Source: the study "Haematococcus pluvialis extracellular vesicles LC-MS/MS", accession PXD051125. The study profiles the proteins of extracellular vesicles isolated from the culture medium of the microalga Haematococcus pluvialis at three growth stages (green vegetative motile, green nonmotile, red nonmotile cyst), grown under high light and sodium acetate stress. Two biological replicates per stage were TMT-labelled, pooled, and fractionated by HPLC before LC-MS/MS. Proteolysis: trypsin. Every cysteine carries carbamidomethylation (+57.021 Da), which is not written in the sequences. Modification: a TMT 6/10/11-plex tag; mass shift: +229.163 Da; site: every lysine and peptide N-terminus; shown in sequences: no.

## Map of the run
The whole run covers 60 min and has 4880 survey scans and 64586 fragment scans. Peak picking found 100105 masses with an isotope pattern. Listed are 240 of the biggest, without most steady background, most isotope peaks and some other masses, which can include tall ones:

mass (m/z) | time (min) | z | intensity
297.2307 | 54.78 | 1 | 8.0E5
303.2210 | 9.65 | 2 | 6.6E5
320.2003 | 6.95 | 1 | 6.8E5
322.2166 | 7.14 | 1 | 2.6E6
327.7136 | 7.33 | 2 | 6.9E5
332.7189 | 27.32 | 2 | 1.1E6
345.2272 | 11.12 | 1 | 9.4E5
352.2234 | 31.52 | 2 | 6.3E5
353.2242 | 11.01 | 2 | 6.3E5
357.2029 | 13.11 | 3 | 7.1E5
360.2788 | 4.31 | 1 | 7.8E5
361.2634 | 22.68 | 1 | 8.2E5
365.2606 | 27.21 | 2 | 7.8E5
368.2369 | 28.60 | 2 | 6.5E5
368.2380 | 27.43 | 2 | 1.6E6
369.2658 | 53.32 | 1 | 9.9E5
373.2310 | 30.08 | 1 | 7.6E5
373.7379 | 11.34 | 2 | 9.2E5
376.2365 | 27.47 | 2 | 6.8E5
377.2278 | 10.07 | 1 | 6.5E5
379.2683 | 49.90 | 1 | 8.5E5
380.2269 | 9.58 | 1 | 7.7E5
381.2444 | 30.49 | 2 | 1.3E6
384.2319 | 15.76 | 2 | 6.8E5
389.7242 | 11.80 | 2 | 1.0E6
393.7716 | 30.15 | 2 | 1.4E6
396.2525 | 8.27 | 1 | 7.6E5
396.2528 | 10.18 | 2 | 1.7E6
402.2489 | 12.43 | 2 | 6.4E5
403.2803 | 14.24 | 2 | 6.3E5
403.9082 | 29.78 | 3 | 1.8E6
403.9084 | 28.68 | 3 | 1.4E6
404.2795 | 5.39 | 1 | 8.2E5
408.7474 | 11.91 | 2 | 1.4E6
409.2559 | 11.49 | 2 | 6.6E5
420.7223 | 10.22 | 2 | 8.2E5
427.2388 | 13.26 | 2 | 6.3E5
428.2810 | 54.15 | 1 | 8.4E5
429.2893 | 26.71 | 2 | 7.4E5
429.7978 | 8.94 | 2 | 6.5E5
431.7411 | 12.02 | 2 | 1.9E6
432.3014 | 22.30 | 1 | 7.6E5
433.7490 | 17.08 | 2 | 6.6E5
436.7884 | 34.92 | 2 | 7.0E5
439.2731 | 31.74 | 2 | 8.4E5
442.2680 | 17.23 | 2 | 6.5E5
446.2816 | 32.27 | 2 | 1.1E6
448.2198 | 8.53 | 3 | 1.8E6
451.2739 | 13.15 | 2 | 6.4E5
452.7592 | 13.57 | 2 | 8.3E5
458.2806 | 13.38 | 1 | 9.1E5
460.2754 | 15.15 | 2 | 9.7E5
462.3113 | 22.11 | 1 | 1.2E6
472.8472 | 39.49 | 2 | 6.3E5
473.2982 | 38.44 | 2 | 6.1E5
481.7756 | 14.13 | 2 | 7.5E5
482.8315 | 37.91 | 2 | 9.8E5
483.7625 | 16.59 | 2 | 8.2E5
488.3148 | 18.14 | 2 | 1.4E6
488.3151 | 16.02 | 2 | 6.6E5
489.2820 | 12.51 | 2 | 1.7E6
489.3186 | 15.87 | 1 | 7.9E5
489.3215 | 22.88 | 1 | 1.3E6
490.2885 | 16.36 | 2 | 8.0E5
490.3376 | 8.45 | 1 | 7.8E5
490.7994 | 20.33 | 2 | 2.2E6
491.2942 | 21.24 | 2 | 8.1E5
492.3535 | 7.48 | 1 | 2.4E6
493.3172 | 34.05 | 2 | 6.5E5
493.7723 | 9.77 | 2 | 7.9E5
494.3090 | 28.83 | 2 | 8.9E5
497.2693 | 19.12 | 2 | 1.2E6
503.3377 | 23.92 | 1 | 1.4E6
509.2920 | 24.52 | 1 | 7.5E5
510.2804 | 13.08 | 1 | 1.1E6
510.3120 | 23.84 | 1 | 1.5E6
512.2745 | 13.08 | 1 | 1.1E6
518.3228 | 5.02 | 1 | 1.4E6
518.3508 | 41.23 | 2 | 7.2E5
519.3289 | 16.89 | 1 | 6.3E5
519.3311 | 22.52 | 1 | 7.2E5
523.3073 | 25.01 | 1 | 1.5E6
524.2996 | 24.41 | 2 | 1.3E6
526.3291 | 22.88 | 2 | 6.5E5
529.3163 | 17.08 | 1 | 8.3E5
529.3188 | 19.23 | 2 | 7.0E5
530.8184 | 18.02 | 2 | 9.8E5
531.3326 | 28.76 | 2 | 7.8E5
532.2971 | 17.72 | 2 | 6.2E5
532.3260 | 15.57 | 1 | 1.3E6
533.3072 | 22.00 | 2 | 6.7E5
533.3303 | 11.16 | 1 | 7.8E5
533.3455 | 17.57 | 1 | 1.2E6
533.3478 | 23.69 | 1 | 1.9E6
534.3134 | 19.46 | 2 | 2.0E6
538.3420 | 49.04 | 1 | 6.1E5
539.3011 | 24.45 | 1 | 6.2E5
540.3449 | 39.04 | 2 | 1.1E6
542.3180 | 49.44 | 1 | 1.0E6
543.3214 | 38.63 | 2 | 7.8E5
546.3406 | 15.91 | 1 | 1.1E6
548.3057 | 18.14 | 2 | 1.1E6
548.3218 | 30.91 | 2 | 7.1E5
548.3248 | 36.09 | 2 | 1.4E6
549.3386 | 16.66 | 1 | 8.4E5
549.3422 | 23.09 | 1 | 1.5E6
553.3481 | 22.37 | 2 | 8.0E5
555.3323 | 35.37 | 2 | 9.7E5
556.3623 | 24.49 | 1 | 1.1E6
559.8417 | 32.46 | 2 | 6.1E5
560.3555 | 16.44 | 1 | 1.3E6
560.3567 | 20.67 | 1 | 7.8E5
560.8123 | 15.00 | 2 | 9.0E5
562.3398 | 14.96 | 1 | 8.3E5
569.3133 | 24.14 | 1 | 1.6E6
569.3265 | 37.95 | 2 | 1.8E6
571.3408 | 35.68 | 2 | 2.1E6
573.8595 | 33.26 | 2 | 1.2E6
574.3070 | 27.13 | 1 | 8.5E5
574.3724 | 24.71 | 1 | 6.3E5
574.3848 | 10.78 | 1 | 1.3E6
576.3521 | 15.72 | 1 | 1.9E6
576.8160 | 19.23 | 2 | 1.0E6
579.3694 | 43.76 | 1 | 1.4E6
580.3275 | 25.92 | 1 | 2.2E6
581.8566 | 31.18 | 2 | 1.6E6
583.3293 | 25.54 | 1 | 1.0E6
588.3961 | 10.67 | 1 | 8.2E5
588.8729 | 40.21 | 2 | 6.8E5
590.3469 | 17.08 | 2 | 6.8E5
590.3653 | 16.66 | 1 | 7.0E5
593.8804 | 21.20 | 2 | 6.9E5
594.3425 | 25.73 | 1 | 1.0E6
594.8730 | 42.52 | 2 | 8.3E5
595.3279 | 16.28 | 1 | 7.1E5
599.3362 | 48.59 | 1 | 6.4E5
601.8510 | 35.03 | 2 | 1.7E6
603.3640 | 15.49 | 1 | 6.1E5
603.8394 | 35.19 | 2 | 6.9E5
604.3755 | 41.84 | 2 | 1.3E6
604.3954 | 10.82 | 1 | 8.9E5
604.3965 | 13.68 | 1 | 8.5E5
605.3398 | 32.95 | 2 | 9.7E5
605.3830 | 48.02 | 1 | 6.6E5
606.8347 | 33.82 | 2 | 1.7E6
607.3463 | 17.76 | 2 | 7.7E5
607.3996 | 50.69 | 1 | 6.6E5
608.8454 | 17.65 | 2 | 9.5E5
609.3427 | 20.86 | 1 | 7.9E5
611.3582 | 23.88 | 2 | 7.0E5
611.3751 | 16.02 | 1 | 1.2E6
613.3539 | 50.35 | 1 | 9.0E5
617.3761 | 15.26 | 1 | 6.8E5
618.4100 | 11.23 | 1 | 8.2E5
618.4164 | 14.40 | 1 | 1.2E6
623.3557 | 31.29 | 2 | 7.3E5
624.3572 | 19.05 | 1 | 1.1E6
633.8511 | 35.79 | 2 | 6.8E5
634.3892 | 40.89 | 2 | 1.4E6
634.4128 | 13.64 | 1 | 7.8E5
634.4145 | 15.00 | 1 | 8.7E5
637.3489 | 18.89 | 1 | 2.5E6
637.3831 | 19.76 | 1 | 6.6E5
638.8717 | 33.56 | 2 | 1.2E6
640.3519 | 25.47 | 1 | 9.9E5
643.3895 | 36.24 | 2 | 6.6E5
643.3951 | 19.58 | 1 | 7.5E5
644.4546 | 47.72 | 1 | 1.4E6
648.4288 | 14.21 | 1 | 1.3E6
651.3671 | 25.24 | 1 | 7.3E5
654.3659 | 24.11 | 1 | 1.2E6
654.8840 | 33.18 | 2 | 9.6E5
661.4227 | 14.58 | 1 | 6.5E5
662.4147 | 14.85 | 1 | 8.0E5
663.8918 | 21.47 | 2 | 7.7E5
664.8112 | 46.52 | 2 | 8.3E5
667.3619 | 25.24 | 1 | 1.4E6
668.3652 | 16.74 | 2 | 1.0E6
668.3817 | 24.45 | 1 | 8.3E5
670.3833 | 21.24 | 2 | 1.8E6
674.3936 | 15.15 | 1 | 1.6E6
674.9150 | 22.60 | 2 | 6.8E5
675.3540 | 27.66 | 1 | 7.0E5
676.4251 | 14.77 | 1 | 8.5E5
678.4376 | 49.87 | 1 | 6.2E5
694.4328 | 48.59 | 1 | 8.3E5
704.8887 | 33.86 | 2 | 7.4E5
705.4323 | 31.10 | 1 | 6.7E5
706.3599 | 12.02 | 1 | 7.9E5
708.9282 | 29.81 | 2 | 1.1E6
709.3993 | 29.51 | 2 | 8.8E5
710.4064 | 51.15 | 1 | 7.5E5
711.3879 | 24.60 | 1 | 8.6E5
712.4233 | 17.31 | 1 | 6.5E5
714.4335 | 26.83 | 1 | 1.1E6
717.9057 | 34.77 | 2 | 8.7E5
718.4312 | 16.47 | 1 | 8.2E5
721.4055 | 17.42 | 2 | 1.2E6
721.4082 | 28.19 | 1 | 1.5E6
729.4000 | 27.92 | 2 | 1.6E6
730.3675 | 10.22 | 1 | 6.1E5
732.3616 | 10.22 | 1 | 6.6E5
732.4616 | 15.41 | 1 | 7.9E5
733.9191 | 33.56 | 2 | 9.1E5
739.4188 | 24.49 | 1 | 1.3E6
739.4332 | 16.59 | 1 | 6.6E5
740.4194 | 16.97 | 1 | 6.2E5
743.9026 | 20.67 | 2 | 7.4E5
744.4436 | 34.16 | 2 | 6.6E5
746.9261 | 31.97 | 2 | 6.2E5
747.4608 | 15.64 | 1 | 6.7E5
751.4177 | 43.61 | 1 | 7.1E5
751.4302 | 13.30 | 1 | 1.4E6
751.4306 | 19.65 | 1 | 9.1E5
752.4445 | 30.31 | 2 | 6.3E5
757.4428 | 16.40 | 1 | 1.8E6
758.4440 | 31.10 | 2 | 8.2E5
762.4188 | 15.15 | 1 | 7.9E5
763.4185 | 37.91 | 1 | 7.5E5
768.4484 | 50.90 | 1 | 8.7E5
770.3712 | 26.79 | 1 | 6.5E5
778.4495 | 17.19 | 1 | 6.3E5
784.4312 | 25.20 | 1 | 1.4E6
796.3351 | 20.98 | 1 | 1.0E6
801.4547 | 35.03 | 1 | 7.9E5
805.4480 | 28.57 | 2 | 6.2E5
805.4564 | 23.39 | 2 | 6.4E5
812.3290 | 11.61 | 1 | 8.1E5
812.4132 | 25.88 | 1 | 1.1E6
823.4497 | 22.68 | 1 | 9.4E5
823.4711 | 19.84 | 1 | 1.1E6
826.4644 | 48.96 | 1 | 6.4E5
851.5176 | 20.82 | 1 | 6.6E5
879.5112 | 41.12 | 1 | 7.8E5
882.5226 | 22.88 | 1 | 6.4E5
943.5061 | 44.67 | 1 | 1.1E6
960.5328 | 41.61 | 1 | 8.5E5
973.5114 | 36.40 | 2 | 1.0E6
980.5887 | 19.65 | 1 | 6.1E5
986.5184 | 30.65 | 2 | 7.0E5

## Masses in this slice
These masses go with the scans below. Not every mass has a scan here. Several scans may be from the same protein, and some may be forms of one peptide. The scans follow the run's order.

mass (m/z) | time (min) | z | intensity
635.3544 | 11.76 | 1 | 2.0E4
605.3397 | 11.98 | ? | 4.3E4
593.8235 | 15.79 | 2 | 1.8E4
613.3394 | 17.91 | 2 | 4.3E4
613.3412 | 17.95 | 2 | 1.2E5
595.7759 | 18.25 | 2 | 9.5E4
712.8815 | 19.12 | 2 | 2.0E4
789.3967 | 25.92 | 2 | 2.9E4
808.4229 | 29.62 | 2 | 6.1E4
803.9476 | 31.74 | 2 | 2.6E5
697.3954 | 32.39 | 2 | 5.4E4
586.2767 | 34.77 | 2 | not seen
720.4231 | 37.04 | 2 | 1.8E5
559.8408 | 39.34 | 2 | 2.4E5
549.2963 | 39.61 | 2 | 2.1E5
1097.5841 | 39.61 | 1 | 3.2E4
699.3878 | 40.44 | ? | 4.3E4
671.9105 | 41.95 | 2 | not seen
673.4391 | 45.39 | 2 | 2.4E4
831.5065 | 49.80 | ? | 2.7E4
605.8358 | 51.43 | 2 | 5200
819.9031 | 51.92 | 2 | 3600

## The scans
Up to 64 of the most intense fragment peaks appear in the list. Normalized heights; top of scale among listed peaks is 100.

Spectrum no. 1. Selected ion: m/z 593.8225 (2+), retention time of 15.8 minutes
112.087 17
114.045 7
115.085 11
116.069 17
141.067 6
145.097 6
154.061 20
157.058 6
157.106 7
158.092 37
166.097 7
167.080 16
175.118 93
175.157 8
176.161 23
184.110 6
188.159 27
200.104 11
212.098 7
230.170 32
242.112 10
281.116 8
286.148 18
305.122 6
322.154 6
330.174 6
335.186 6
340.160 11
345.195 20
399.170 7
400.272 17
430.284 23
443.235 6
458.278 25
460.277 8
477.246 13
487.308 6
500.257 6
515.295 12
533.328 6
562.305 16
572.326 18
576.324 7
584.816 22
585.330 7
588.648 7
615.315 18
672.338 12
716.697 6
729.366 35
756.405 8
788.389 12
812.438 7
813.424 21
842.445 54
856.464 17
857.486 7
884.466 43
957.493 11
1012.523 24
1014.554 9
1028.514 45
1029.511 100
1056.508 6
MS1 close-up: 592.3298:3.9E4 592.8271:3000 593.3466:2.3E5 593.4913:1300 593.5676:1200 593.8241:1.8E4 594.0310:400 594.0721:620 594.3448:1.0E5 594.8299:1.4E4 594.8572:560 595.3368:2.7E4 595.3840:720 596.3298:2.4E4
Fragment ions: 175.118 = y1; 615.315 = y6; 672.338 = y7; 729.366 = y8; 842.445 = y9; 345.195 = b1; 458.278 = b2; 515.295 = b3; 572.326 = b4; 756.405 = b6; 813.424 = b7; 884.466 = b8; 1012.523 = b9; 157.106 = y1-18; 158.092 = y1-17; 286.148 = y2-17; 500.257 = y5-18; 430.284 = a2; 487.308 = a3; 856.464 = a8; 584.816 = precursor-18^2; 200.104 = internal AQ; 242.112 = internal GPS; 112.087 = imm R-17; 230.170 = cleaved tag
Top candidate: DLGGPSGAQR (very strong)
Protein: Uncharacterized protein (HaLaN_31058, A0A6A0AGR1, Haematococcus lacustris)

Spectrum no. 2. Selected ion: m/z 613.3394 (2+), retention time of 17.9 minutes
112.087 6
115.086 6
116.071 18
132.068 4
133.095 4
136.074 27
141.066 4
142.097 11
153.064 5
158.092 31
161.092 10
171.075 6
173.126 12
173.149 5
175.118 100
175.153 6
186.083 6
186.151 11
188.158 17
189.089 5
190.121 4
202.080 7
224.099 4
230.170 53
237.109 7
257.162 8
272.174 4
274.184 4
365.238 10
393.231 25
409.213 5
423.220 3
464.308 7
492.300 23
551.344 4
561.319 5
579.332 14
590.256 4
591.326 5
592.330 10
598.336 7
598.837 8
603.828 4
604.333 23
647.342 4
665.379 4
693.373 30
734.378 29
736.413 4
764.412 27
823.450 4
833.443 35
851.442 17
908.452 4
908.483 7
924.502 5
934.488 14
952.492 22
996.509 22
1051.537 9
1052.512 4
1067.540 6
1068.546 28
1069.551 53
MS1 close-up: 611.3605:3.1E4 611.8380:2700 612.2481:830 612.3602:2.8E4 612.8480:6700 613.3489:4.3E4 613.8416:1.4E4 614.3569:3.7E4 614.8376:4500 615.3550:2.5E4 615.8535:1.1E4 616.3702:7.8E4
Fragment ions: 175.118 = y1; 274.184 = y2; 647.342 = y6; 734.378 = y7; 833.443 = y8; 393.231 = b1; 492.300 = b2; 579.332 = b3; 693.373 = b4; 764.412 = b5; 851.442 = b6; 952.492 = b7; 158.092 = y1-17; 257.162 = y2-17; 561.319 = b3-18; 934.488 = b7-18; 365.238 = a1; 464.308 = a2; 551.344 = a3; 665.379 = a4; 736.413 = a5; 823.450 = a6; 604.333 = precursor-18^2; 202.080 = internal SN; 112.087 = imm R-17; 136.074 = imm Y; 230.170 = cleaved tag
Top candidate: YVSNASTVR (very strong)
Protein: Ribulose bisphosphate carboxylase small subunit, chloroplastic (RBCS, A0A699ZSV4, Haematococcus lacustris)

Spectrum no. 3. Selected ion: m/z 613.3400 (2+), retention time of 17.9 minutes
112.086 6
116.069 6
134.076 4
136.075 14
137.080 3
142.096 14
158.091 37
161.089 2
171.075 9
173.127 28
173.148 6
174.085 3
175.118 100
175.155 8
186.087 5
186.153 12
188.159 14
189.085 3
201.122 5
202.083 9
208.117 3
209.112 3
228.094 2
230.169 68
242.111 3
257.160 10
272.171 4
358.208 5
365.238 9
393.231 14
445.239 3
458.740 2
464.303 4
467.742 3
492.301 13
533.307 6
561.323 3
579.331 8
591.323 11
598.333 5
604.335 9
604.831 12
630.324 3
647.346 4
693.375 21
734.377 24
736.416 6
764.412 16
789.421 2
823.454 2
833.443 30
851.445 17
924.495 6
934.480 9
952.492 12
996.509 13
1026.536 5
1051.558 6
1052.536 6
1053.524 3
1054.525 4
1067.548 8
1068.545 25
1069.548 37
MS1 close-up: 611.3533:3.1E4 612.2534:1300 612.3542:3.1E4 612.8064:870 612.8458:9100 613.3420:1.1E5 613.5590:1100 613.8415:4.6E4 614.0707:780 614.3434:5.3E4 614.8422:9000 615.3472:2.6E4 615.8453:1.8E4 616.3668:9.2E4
The same precursor as scan 2 and at about the same time. Shared peaks include that scan's b4, b5, b6, b7, y1, y6, y7 and y8.
Fragment ions: 175.118 = y1; 533.307 = y5; 647.346 = y6; 734.377 = y7; 833.443 = y8; 393.231 = b1; 492.301 = b2; 579.331 = b3; 693.375 = b4; 764.412 = b5; 851.445 = b6; 952.492 = b7; 1051.558 = b8; 158.091 = y1-17; 257.160 = y2-17; 358.208 = y3-17; 445.239 = y4-17; 630.324 = y6-17; 561.323 = b3-18; 934.480 = b7-18; 365.238 = a1; 464.303 = a2; 736.416 = a5; 823.454 = a6; 924.495 = a7; 604.335 = precursor-18^2; 604.831 = precursor-17^2; 171.075 = internal ST-18; 173.127 = internal TV-28; 186.087 = internal NA; 189.085 = internal ST; 201.122 = internal TV; 202.083 = internal SN; 112.086 = imm R-17; 136.075 = imm Y; 230.169 = cleaved tag; 137.080 = imm Y+i
Top candidate: YVSNASTVR (very strong)
Protein: Ribulose bisphosphate carboxylase small subunit, chloroplastic (RBCS, A0A699ZSV4, Haematococcus lacustris)

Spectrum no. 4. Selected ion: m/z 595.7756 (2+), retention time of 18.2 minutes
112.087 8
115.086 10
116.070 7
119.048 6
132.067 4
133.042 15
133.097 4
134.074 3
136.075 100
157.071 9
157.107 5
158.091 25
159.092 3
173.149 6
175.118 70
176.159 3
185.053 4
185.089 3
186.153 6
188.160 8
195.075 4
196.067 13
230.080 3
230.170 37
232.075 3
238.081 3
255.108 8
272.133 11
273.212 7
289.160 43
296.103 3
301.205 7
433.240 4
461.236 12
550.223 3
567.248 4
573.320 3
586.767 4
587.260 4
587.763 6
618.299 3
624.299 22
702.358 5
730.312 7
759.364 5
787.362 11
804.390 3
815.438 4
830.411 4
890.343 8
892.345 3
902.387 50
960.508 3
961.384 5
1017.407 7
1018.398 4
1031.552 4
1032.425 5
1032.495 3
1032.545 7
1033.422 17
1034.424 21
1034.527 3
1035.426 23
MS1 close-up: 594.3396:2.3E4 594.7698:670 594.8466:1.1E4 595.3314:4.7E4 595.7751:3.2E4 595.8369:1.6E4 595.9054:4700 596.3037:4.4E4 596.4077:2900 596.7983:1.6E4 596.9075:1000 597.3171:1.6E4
Fragment ions: 175.118 = y1; 289.160 = y2; 567.248 = y4; 730.312 = y5; 890.343 = y6; 301.205 = b1; 461.236 = b2; 624.299 = b3; 787.362 = b4; 902.387 = b5; 157.107 = y1-18; 158.091 = y1-17; 272.133 = y2-17; 550.223 = y4-17; 273.212 = a1; 433.240 = a2; 759.364 = a4; 586.767 = precursor-18^2; 587.260 = precursor-17^2; 112.087 = imm R-17; 133.042 = imm C(cam); 136.075 = imm Y; 230.170 = cleaved tag
Top candidate: ACYYDNR (very strong)
Protein: Ribulose bisphosphate carboxylase small subunit, chloroplastic (RBCS, A0A699ZSV4, Haematococcus lacustris)

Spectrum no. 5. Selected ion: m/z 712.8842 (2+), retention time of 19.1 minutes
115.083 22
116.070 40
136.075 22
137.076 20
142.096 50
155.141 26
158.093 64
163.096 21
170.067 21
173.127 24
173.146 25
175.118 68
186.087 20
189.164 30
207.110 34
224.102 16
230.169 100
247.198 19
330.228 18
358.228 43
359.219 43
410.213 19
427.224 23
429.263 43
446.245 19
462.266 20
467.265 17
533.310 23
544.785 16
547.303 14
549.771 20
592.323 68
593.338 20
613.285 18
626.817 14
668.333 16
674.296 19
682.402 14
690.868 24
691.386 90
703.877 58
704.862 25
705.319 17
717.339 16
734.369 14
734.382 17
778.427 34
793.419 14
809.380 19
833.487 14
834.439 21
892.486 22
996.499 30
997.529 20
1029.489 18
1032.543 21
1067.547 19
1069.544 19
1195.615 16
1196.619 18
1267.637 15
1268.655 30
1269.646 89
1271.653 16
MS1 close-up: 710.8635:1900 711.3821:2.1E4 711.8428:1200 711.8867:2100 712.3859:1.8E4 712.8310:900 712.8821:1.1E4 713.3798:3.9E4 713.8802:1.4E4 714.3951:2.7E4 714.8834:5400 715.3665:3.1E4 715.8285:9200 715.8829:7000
Compared with scan 3, the neutral mass is about 199.09 Da heavier. Shared peaks include scan 3's y1, y5 and y7. Moved by the same mass: scan 3's b1 to 592.323 (b3 here), b2 to 691.386 (b4 here), b3 to 778.427 (b5 here).
Fragment ions: 175.118 = y1; 462.266 = y4; 533.310 = y5; 734.382 = y7; 996.499 = y9; 1067.547 = y10; 358.228 = b1; 429.263 = b2; 592.323 = b3; 691.386 = b4; 778.427 = b5; 892.486 = b6; 158.093 = y1-17; 717.339 = y7-17; 1032.543 = b8-18; 330.228 = a1; 703.877 = precursor-18^2; 136.075 = imm Y; 230.169 = cleaved tag
Top candidate: QAYVSNASTVR (very strong)
Protein: Ribulose bisphosphate carboxylase small subunit, chloroplastic (RBCS, A0A699ZSV4, Haematococcus lacustris)

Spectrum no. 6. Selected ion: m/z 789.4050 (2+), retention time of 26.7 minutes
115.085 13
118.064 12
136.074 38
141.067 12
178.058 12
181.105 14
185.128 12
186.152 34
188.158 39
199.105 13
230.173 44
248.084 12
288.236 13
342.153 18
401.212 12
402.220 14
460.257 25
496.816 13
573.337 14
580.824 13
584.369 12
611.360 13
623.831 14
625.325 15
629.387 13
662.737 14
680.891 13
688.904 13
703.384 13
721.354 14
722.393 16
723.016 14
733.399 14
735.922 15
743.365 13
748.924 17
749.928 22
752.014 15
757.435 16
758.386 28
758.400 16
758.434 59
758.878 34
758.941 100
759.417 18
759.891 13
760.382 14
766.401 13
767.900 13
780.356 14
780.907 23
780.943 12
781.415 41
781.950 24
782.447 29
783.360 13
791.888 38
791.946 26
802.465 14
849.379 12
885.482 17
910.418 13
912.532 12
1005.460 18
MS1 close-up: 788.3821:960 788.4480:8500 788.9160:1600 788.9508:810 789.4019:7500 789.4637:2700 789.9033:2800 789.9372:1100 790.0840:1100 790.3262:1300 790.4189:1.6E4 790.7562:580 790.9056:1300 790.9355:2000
Fragment ions: 401.212 = y3; 780.356 = y6; 1005.460 = y8; 460.257 = b2; 573.337 = b3; 885.482 = b6; 781.415 = b5-17; 136.074 = imm Y
Top candidate: ETLPQSYEPER (strong)
Protein: Uncharacterized protein (HaLaN_19393, A0A699ZTJ0, Haematococcus lacustris)

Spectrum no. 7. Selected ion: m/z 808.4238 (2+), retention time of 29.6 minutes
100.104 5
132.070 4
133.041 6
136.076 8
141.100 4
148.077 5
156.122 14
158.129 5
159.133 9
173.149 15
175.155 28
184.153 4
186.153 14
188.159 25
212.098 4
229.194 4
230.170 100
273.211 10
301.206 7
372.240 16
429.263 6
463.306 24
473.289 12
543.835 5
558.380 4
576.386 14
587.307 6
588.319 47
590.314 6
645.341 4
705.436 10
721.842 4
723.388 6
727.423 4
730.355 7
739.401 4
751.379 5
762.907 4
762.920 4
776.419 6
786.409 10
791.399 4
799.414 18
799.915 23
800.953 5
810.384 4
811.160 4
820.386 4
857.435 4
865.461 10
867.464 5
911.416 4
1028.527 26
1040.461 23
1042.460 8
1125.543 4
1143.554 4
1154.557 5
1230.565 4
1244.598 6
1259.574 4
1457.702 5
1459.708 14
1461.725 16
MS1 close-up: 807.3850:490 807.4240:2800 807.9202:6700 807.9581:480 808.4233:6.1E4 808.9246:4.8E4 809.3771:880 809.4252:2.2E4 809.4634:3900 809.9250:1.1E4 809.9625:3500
Fragment ions: 463.306 = y2; 576.386 = y3; 705.436 = y4; 865.461 = y5; 1028.527 = y6; 1143.554 = y7; 1244.598 = y8; 301.206 = b1; 372.240 = b2; 473.289 = b3; 588.319 = b4; 751.379 = b5; 911.416 = b6; 1040.461 = b7; 558.380 = y3-18; 1125.543 = y7-18; 273.211 = a1; 723.388 = a5; 799.414 = precursor-18^2; 799.915 = precursor-17^2; 133.041 = imm C(cam); 136.076 = imm Y; 230.170 = cleaved tag
Top candidate: AATDYCELSK (very strong)
Protein: Ribulose bisphosphate carboxylase small subunit, chloroplastic (RBCS, A0A699ZSV4, Haematococcus lacustris)

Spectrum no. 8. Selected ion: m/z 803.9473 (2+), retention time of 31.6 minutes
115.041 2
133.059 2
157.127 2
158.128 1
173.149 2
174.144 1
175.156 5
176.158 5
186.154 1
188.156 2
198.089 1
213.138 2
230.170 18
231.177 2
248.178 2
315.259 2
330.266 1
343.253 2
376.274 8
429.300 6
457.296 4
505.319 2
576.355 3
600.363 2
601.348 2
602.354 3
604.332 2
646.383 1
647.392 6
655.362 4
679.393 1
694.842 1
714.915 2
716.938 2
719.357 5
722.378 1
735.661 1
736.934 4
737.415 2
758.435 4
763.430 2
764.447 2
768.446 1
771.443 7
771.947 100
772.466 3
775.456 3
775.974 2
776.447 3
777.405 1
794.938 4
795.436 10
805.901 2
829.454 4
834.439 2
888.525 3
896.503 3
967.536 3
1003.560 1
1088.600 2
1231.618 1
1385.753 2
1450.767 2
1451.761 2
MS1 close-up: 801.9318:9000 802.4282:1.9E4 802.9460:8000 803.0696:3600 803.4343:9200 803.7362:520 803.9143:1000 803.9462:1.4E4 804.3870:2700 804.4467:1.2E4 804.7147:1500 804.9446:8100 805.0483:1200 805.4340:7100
Fragment ions: 376.274 = y1; 505.319 = y2; 576.355 = y3; 647.392 = y4; 775.456 = y5; 888.525 = y6; 1003.560 = y7; 343.253 = b1; 457.296 = b2; 604.332 = b3; 719.357 = b4; 1231.618 = b9; 655.362 = b4-64; 768.446 = b5-64; 896.503 = b6-64; 967.536 = b7-64; 315.259 = a1; 429.300 = a2; 771.947 = precursor-64^2; 794.938 = precursor-18^2; 795.436 = precursor-17^2; 230.170 = cleaved tag
Top candidate: LNM(ox)DLQAAEK (very strong)
Protein: Eukaryotic translation initiation factor 3 subunit E (HaLaN_01495, A0A699Y9C8, Haematococcus lacustris)

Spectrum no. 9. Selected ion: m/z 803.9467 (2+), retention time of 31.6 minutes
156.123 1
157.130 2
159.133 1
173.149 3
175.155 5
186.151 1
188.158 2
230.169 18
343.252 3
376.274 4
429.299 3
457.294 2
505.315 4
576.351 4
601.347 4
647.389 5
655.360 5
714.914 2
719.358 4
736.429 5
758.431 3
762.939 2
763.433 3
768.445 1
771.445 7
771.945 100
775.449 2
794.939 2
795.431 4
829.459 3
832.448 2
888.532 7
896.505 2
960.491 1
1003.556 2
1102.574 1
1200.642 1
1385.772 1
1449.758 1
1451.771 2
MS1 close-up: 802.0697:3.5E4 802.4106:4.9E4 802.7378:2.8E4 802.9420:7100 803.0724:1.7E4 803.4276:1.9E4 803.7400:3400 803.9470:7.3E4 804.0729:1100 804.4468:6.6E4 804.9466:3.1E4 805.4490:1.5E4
The same precursor as scan 8 and at about the same time. Recurring here: scan 8's b4, y1, y2, y3, y4, y5, y6 and y7.
Fragment ions: 376.274 = y1; 505.315 = y2; 576.351 = y3; 647.389 = y4; 775.449 = y5; 888.532 = y6; 1003.556 = y7; 343.252 = b1; 457.294 = b2; 719.358 = b4; 832.448 = b5; 960.491 = b6; 1102.574 = b8; 758.431 = y5-17; 1200.642 = y9-64; 655.360 = b4-64; 768.445 = b5-64; 896.505 = b6-64; 429.299 = a2; 771.945 = precursor-64^2; 794.939 = precursor-18^2; 795.431 = precursor-17^2; 230.169 = cleaved tag
Top candidate: LNM(ox)DLQAAEK (very strong)
Protein: Eukaryotic translation initiation factor 3 subunit E (HaLaN_01495, A0A699Y9C8, Haematococcus lacustris)

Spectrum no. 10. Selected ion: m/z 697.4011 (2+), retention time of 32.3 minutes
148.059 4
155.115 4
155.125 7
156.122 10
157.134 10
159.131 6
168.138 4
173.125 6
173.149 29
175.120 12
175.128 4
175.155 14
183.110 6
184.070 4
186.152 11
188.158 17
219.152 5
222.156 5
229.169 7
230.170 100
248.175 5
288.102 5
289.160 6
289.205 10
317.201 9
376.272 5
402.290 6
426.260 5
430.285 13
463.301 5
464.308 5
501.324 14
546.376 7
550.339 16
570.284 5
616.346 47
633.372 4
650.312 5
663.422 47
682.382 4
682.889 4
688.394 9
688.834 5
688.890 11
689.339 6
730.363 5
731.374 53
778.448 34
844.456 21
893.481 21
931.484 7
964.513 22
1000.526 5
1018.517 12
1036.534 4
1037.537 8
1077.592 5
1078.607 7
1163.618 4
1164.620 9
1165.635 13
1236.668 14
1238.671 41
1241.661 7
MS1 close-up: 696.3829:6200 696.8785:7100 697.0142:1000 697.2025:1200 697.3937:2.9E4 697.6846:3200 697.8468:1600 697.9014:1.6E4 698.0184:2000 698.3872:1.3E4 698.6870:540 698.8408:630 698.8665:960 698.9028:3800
Fragment ions: 376.272 = y1; 463.301 = y2; 550.339 = y3; 663.422 = y4; 778.448 = y5; 893.481 = y6; 964.513 = y7; 1077.592 = y8; 317.201 = b1; 430.285 = b2; 501.324 = b3; 616.346 = b4; 731.374 = b5; 844.456 = b6; 931.484 = b7; 1018.517 = b8; 1000.526 = b8-18; 289.205 = a1; 402.290 = a2; 688.394 = precursor-18^2; 688.890 = precursor-17^2; 230.170 = cleaved tag
Top candidate: SIADDISSK (very strong)
Protein: Cytochrome b6 (petB, A0A0S2ID81, Haematococcus lacustris)

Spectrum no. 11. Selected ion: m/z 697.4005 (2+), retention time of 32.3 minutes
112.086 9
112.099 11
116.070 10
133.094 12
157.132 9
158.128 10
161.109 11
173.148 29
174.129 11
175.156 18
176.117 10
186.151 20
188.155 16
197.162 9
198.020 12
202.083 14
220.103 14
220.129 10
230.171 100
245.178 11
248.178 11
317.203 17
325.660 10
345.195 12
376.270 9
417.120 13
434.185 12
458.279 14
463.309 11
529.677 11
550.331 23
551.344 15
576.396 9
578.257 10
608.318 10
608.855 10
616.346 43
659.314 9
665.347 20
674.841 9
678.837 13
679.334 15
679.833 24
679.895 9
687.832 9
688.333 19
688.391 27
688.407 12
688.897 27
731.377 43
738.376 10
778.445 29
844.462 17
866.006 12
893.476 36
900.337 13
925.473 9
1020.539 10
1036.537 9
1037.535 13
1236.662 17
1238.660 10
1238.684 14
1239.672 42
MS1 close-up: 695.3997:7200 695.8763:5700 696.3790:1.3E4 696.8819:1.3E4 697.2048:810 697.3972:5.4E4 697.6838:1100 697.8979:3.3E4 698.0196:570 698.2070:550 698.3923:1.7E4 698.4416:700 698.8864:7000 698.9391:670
The same precursor as scan 10 and at about the same time. The peaks in common include that scan's b4, b5, b6, y1, y2, y3, y5 and y6.
Fragment ions: 376.270 = y1; 463.309 = y2; 550.331 = y3; 778.445 = y5; 893.476 = y6; 317.203 = b1; 616.346 = b4; 731.377 = b5; 844.462 = b6; 688.391 = precursor-18^2; 688.897 = precursor-17^2; 230.171 = cleaved tag
Top candidate: SIADDISSK (very strong)
Protein: Cytochrome b6 (petB, A0A0S2ID81, Haematococcus lacustris)

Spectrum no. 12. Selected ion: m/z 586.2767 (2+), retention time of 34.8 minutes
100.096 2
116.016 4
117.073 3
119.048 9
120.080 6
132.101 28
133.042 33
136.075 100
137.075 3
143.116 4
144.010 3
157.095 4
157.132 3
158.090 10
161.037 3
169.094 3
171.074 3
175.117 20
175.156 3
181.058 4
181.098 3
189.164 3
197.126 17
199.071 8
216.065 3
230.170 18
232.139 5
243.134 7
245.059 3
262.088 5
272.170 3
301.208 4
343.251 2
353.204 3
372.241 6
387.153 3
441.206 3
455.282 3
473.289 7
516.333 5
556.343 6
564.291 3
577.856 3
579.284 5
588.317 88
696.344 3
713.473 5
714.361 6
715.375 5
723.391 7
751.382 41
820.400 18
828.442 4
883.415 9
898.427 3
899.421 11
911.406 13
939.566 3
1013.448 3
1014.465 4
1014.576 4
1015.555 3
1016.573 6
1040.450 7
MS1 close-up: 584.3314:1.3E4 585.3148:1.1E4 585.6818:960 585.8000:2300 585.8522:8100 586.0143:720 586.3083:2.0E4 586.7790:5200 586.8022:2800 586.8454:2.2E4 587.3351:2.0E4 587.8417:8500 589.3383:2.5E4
Relative to scan 7, the neutral mass is about 444.29 Da lighter. The peaks in common include scan 7's b1, b2, b3, b4, b5, b6 and b7.
Fragment ions: 132.101 = y1; 301.208 = b1; 372.241 = b2; 473.289 = b3; 588.317 = b4; 751.382 = b5; 911.406 = b6; 1040.450 = b7; 243.134 = y2-18; 455.282 = b3-18; 883.415 = a6; 133.042 = imm C(cam); 136.075 = imm Y; 230.170 = cleaved tag
Top candidate: AATDYCEL (very strong)
Protein: Ribulose bisphosphate carboxylase small subunit, chloroplastic (RBCS, A0A699ZSV4, Haematococcus lacustris)

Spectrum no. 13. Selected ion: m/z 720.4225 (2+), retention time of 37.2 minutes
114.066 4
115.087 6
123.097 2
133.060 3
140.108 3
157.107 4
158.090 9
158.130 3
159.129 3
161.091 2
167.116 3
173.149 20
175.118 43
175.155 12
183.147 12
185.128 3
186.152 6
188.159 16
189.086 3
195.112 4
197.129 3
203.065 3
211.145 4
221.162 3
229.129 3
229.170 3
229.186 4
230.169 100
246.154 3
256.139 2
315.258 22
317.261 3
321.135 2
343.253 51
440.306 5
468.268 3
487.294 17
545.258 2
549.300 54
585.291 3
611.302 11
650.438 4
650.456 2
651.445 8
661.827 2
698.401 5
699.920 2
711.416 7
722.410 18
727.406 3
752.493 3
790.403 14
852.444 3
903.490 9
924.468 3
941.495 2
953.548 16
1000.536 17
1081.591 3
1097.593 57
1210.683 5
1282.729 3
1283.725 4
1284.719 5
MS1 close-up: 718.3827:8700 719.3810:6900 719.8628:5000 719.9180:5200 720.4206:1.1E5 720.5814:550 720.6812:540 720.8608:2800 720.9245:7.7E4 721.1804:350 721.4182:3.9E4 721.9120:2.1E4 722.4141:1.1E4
Fragment ions: 175.118 = y1; 246.154 = y2; 487.294 = y4; 790.403 = y7; 903.490 = y8; 1000.536 = y9; 1097.593 = y10; 549.300 = y10^2; 343.253 = b1; 440.306 = b2; 650.438 = b4; 953.548 = b7; 1081.591 = b8; 157.107 = y1-18; 158.090 = y1-17; 229.129 = y2-17; 585.291 = y5-17; 315.258 = a1; 711.416 = precursor-18^2; 161.091 = internal TS-28; 167.116 = internal PP-28; 183.147 = internal PL-28; 185.128 = internal IA; 189.086 = internal TS; 195.112 = internal PP; 203.065 = internal SD; 211.145 = internal PL; 611.302 = internal PPLTSD; 230.169 = cleaved tag
Top candidate: LPPLTSDQIAR (very strong)
Protein: Ribulose bisphosphate carboxylase small subunit, chloroplastic (RBCS, A0A699ZSV4, Haematococcus lacustris)

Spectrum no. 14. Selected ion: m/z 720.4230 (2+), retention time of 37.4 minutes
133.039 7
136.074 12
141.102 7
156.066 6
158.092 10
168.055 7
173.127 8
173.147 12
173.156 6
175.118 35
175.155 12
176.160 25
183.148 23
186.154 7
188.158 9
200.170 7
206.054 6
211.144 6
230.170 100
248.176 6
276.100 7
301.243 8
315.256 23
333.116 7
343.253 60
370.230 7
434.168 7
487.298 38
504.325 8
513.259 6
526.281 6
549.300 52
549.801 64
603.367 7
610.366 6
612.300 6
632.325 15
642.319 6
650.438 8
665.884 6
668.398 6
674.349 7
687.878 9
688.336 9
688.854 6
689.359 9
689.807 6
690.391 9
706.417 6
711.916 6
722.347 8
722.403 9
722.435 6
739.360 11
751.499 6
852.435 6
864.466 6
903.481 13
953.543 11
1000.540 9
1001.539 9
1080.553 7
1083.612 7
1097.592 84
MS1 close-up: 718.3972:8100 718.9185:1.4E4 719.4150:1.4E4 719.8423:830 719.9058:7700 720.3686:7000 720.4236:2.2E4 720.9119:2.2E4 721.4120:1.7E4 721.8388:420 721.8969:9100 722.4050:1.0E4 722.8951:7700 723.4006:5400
The same precursor as scan 13 and at about the same time. Recurring here: that scan's b4, b7, y1, y4, y8, y9, y10 and y10^2.
Fragment ions: 175.118 = y1; 487.298 = y4; 689.359 = y6; 903.481 = y8; 1000.540 = y9; 1097.592 = y10; 549.300 = y10^2; 343.253 = b1; 650.438 = b4; 751.499 = b5; 953.543 = b7; 158.092 = y1-17; 1080.553 = y10-17; 315.256 = a1; 711.916 = precursor-17^2; 183.148 = internal PL-28; 211.144 = internal PL; 230.170 = cleaved tag; 549.801 = y10^2+i; 1001.539 = y9+i
Top candidate: LPPLTSDQIAR (very strong)
Protein: Ribulose bisphosphate carboxylase small subunit, chloroplastic (RBCS, A0A699ZSV4, Haematococcus lacustris)

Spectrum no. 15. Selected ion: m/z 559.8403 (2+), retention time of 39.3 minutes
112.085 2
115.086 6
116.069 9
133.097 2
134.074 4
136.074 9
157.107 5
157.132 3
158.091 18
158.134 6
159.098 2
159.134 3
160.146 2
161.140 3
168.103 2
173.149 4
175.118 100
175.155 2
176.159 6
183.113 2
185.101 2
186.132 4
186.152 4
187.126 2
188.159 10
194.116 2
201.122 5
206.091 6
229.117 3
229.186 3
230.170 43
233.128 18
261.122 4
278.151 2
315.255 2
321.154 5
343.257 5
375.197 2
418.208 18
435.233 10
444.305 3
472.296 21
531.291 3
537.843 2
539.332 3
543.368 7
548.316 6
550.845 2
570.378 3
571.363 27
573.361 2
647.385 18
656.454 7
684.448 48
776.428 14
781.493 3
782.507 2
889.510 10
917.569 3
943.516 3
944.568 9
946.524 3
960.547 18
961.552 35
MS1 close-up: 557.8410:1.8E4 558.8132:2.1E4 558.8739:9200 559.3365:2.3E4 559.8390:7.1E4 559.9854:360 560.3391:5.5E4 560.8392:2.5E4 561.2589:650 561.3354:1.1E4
Fragment ions: 175.118 = y1; 435.233 = y3; 548.316 = y4; 647.385 = y5; 776.428 = y6; 343.257 = b1; 472.296 = b2; 571.363 = b3; 684.448 = b4; 781.493 = b5; 944.568 = b6; 157.107 = y1-18; 158.091 = y1-17; 321.154 = y2-17; 418.208 = y3-17; 531.291 = y4-17; 315.255 = a1; 444.305 = a2; 543.368 = a3; 656.454 = a4; 201.122 = internal EV-28; 229.117 = internal EV; 233.128 = internal PY-28; 261.122 = internal PY; 112.085 = imm R-17; 136.074 = imm Y; 230.170 = cleaved tag
Top candidate: LEVLPYR (strong)
Protein: Uncharacterized protein (HaLaN_24987, A0A699ZZJ0, Haematococcus lacustris)

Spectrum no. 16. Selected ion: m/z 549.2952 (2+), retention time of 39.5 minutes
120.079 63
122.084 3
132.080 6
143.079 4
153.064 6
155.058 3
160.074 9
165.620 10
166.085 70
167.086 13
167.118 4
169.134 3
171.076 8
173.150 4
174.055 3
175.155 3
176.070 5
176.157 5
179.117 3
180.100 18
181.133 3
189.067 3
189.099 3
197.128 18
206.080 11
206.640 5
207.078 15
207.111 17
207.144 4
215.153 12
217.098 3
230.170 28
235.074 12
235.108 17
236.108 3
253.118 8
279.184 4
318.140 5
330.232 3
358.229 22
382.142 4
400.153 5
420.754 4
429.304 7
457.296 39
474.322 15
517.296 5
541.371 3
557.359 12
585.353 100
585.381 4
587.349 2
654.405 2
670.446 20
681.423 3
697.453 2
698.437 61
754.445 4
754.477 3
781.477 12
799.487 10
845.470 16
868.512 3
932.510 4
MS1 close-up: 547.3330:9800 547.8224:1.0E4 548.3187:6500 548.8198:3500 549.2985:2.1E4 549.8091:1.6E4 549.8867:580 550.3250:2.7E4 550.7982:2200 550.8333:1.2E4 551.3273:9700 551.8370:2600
Fragment ions: 166.085 = y1; 253.118 = y2; 400.153 = y3; 358.229 = b1; 457.296 = b2; 585.353 = b3; 698.437 = b4; 845.470 = b5; 932.510 = b6; 235.108 = y2-18; 382.142 = y3-18; 781.477 = b5-64; 868.512 = b6-64; 330.232 = a1; 429.304 = a2; 557.359 = a3; 670.446 = a4; 517.296 = precursor-64^2; 207.078 = internal M(ox)S-28; 235.074 = internal M(ox)S; 120.079 = imm F; 230.170 = cleaved tag
Top candidate: QVQIM(ox)SF (very strong)
Protein: Ribulose bisphosphate carboxylase small subunit, chloroplastic (RBCS, A0A699ZSV4, Haematococcus lacustris)

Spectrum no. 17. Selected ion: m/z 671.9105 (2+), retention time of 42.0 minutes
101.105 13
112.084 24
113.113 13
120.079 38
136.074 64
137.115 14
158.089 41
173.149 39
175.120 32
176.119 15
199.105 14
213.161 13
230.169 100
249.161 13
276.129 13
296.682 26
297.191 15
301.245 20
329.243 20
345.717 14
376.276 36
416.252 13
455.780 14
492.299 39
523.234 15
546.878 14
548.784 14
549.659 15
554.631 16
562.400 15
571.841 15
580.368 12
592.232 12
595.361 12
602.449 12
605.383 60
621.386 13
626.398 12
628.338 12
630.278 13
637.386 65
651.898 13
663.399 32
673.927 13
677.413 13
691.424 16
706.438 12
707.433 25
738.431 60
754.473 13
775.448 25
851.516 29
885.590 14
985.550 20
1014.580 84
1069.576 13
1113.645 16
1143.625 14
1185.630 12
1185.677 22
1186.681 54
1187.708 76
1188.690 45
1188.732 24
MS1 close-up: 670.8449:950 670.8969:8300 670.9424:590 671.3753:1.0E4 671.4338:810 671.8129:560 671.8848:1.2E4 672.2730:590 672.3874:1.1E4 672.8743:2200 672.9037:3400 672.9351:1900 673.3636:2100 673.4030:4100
Fragment ions: 376.276 = y1; 580.368 = y3; 637.386 = y4; 738.431 = y5; 851.516 = y6; 1014.580 = y7; 329.243 = b1; 492.299 = b2; 605.383 = b3; 706.438 = b4; 301.245 = a1; 663.399 = precursor-17^2; 120.079 = imm F; 136.074 = imm Y; 230.169 = cleaved tag
Top candidate: VYLTGGFK (very strong)
Protein: Cytochrome b6 (petB, A0A0S2ID81, Haematococcus lacustris)

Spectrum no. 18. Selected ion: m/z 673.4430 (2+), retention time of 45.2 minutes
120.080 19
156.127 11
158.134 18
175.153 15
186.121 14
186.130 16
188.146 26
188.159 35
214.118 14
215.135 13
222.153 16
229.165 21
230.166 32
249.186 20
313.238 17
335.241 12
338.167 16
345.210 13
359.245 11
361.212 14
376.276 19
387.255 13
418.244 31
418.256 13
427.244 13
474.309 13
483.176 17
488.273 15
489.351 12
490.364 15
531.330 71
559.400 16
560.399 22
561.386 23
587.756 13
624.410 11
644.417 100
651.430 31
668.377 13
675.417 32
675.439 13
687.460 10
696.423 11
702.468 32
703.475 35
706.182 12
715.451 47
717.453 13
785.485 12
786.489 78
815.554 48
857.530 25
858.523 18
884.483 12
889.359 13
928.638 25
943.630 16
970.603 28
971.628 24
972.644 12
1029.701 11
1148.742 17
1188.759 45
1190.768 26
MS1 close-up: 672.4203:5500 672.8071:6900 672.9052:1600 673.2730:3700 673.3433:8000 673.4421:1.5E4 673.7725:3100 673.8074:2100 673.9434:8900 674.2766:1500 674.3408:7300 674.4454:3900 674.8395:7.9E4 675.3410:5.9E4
Fragment ions: 376.276 = y1; 489.351 = y2; 560.399 = y3; 702.468 = y5; 815.554 = y6; 928.638 = y7; 1029.701 = y8; 418.244 = b2; 531.330 = b3; 644.417 = b4; 715.451 = b5; 786.489 = b6; 857.530 = b7; 970.603 = b8; 359.245 = y1-17; 687.460 = a5; 214.118 = internal AAA
Top candidate: STLLAAALK (very strong)
Protein: phenylalanine--tRNA ligase (HaLaN_19788, A0A699ZHZ0, Haematococcus lacustris)

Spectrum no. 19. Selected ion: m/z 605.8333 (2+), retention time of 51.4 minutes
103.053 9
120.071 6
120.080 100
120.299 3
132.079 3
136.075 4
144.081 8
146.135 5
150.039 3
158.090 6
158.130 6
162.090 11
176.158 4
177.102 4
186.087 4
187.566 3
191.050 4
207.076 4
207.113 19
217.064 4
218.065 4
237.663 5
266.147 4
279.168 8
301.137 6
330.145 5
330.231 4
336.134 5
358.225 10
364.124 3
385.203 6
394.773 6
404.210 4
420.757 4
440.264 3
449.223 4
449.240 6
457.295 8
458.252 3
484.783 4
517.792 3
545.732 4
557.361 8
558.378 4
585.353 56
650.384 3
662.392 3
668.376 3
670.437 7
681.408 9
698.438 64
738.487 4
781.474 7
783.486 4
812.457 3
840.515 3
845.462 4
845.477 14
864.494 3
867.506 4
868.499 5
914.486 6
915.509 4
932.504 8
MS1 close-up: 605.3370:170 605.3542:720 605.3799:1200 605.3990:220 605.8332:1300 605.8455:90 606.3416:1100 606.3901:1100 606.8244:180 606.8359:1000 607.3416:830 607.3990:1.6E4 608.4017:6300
Against scan 16, the neutral mass is about 113.08 Da heavier. Shared peaks include that scan's b1, b2, b3, b4, b5 and b6. Shifted by that mass: that scan's y1 to 279.168 (y2 here).
Fragment ions: 279.168 = y2; 358.225 = b1; 457.295 = b2; 585.353 = b3; 698.438 = b4; 845.477 = b5; 932.504 = b6; 449.240 = y4-64; 440.264 = b2-17; 681.408 = b4-17; 781.474 = b5-64; 868.499 = b6-64; 914.486 = b6-18; 330.231 = a1; 557.361 = a3; 670.437 = a4; 120.080 = imm F
Top candidate: QVQIM(ox)SFL (strong)
Protein: Ribulose bisphosphate carboxylase small subunit, chloroplastic (RBCS, A0A699ZSV4, Haematococcus lacustris)

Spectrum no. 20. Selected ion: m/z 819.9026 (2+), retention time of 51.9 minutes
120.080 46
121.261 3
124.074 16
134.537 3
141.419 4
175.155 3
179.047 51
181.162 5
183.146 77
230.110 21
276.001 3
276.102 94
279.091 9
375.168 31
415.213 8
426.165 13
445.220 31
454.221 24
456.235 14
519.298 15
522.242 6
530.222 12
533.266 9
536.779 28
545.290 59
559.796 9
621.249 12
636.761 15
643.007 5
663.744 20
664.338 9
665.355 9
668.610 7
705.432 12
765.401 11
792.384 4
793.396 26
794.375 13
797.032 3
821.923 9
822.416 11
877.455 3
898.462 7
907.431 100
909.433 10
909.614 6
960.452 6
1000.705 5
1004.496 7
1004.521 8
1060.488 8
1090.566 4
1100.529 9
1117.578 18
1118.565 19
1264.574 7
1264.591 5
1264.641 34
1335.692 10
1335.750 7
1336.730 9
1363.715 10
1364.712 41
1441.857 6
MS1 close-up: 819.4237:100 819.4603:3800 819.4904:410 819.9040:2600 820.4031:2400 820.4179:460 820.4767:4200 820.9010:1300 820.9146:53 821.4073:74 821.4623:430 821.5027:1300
Fragment ions: 179.047 = y1; 276.102 = y2; 375.168 = y3; 522.242 = y4; 664.338 = b4; 793.396 = b5; 907.431 = b6; 1004.496 = b7; 1117.578 = b8; 1264.641 = b9; 1363.715 = b10; 1100.529 = b8-17; 765.401 = a5; 120.080 = imm F
Top candidate: FGTEENPIFVPC (very strong)
Protein: Uncharacterized protein (HaLaN_19393, A0A699ZTJ0, Haematococcus lacustris)

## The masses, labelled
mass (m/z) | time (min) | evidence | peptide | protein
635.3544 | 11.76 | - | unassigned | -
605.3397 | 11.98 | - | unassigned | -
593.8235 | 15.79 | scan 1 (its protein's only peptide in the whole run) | DLGGPSGAQR | Uncharacterized protein (A0A6A0AGR1) (rests on one peptide)
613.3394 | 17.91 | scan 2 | YVSNASTVR | RBCS
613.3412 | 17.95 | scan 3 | YVSNASTVR | RBCS
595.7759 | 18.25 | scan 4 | ACYYDNR | RBCS
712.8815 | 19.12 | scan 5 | QAYVSNASTVR | RBCS
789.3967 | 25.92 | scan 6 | ETLPQSYEPER | Uncharacterized protein (A0A699ZTJ0)
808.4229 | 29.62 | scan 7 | AATDYCELSK | RBCS
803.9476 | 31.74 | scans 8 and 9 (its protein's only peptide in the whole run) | LNM(ox)DLQAAEK | Eukaryotic translation initiation factor 3 subunit E (A0A699Y9C8) (rests on one peptide)
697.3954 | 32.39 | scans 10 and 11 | SIADDISSK | petB
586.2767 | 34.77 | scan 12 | AATDYCEL | RBCS
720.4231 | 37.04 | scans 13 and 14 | LPPLTSDQIAR | RBCS
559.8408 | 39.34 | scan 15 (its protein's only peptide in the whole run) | LEVLPYR | Uncharacterized protein (A0A699ZZJ0) (rests on one peptide)
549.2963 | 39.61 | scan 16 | QVQIM(ox)SF | RBCS
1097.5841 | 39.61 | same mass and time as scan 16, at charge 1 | QVQIM(ox)SF | RBCS
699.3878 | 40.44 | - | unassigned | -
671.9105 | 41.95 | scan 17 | VYLTGGFK | petB
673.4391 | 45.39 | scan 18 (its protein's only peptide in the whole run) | STLLAAALK | phenylalanine--tRNA ligase (A0A699ZHZ0) (rests on one peptide)
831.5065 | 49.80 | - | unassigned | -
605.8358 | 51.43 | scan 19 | QVQIM(ox)SFL | RBCS
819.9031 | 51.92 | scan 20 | FGTEENPIFVPC | Uncharacterized protein (A0A699ZTJ0)

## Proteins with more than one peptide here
- Scans 2, 3, 4, 5, 7, 12, 13, 14, 16 and 19: 8 peptides of Ribulose bisphosphate carboxylase small subunit, chloroplastic (RBCS, A0A699ZSV4, Haematococcus lacustris). These scans cover residues 64-74, 95-105, 111-117, 161-168 and 174-183 of its 187 residues.
- Scans 6 and 20: 2 peptides of Uncharacterized protein (HaLaN_19393, A0A699ZTJ0, Haematococcus lacustris). These scans cover residues 113-123 and 145-156 of its 246 residues.
- Scans 10, 11 and 17: 2 peptides of Cytochrome b6 (petB, A0A0S2ID81, Haematococcus lacustris). These scans cover residues 16-24 and 104-111 of its 215 residues.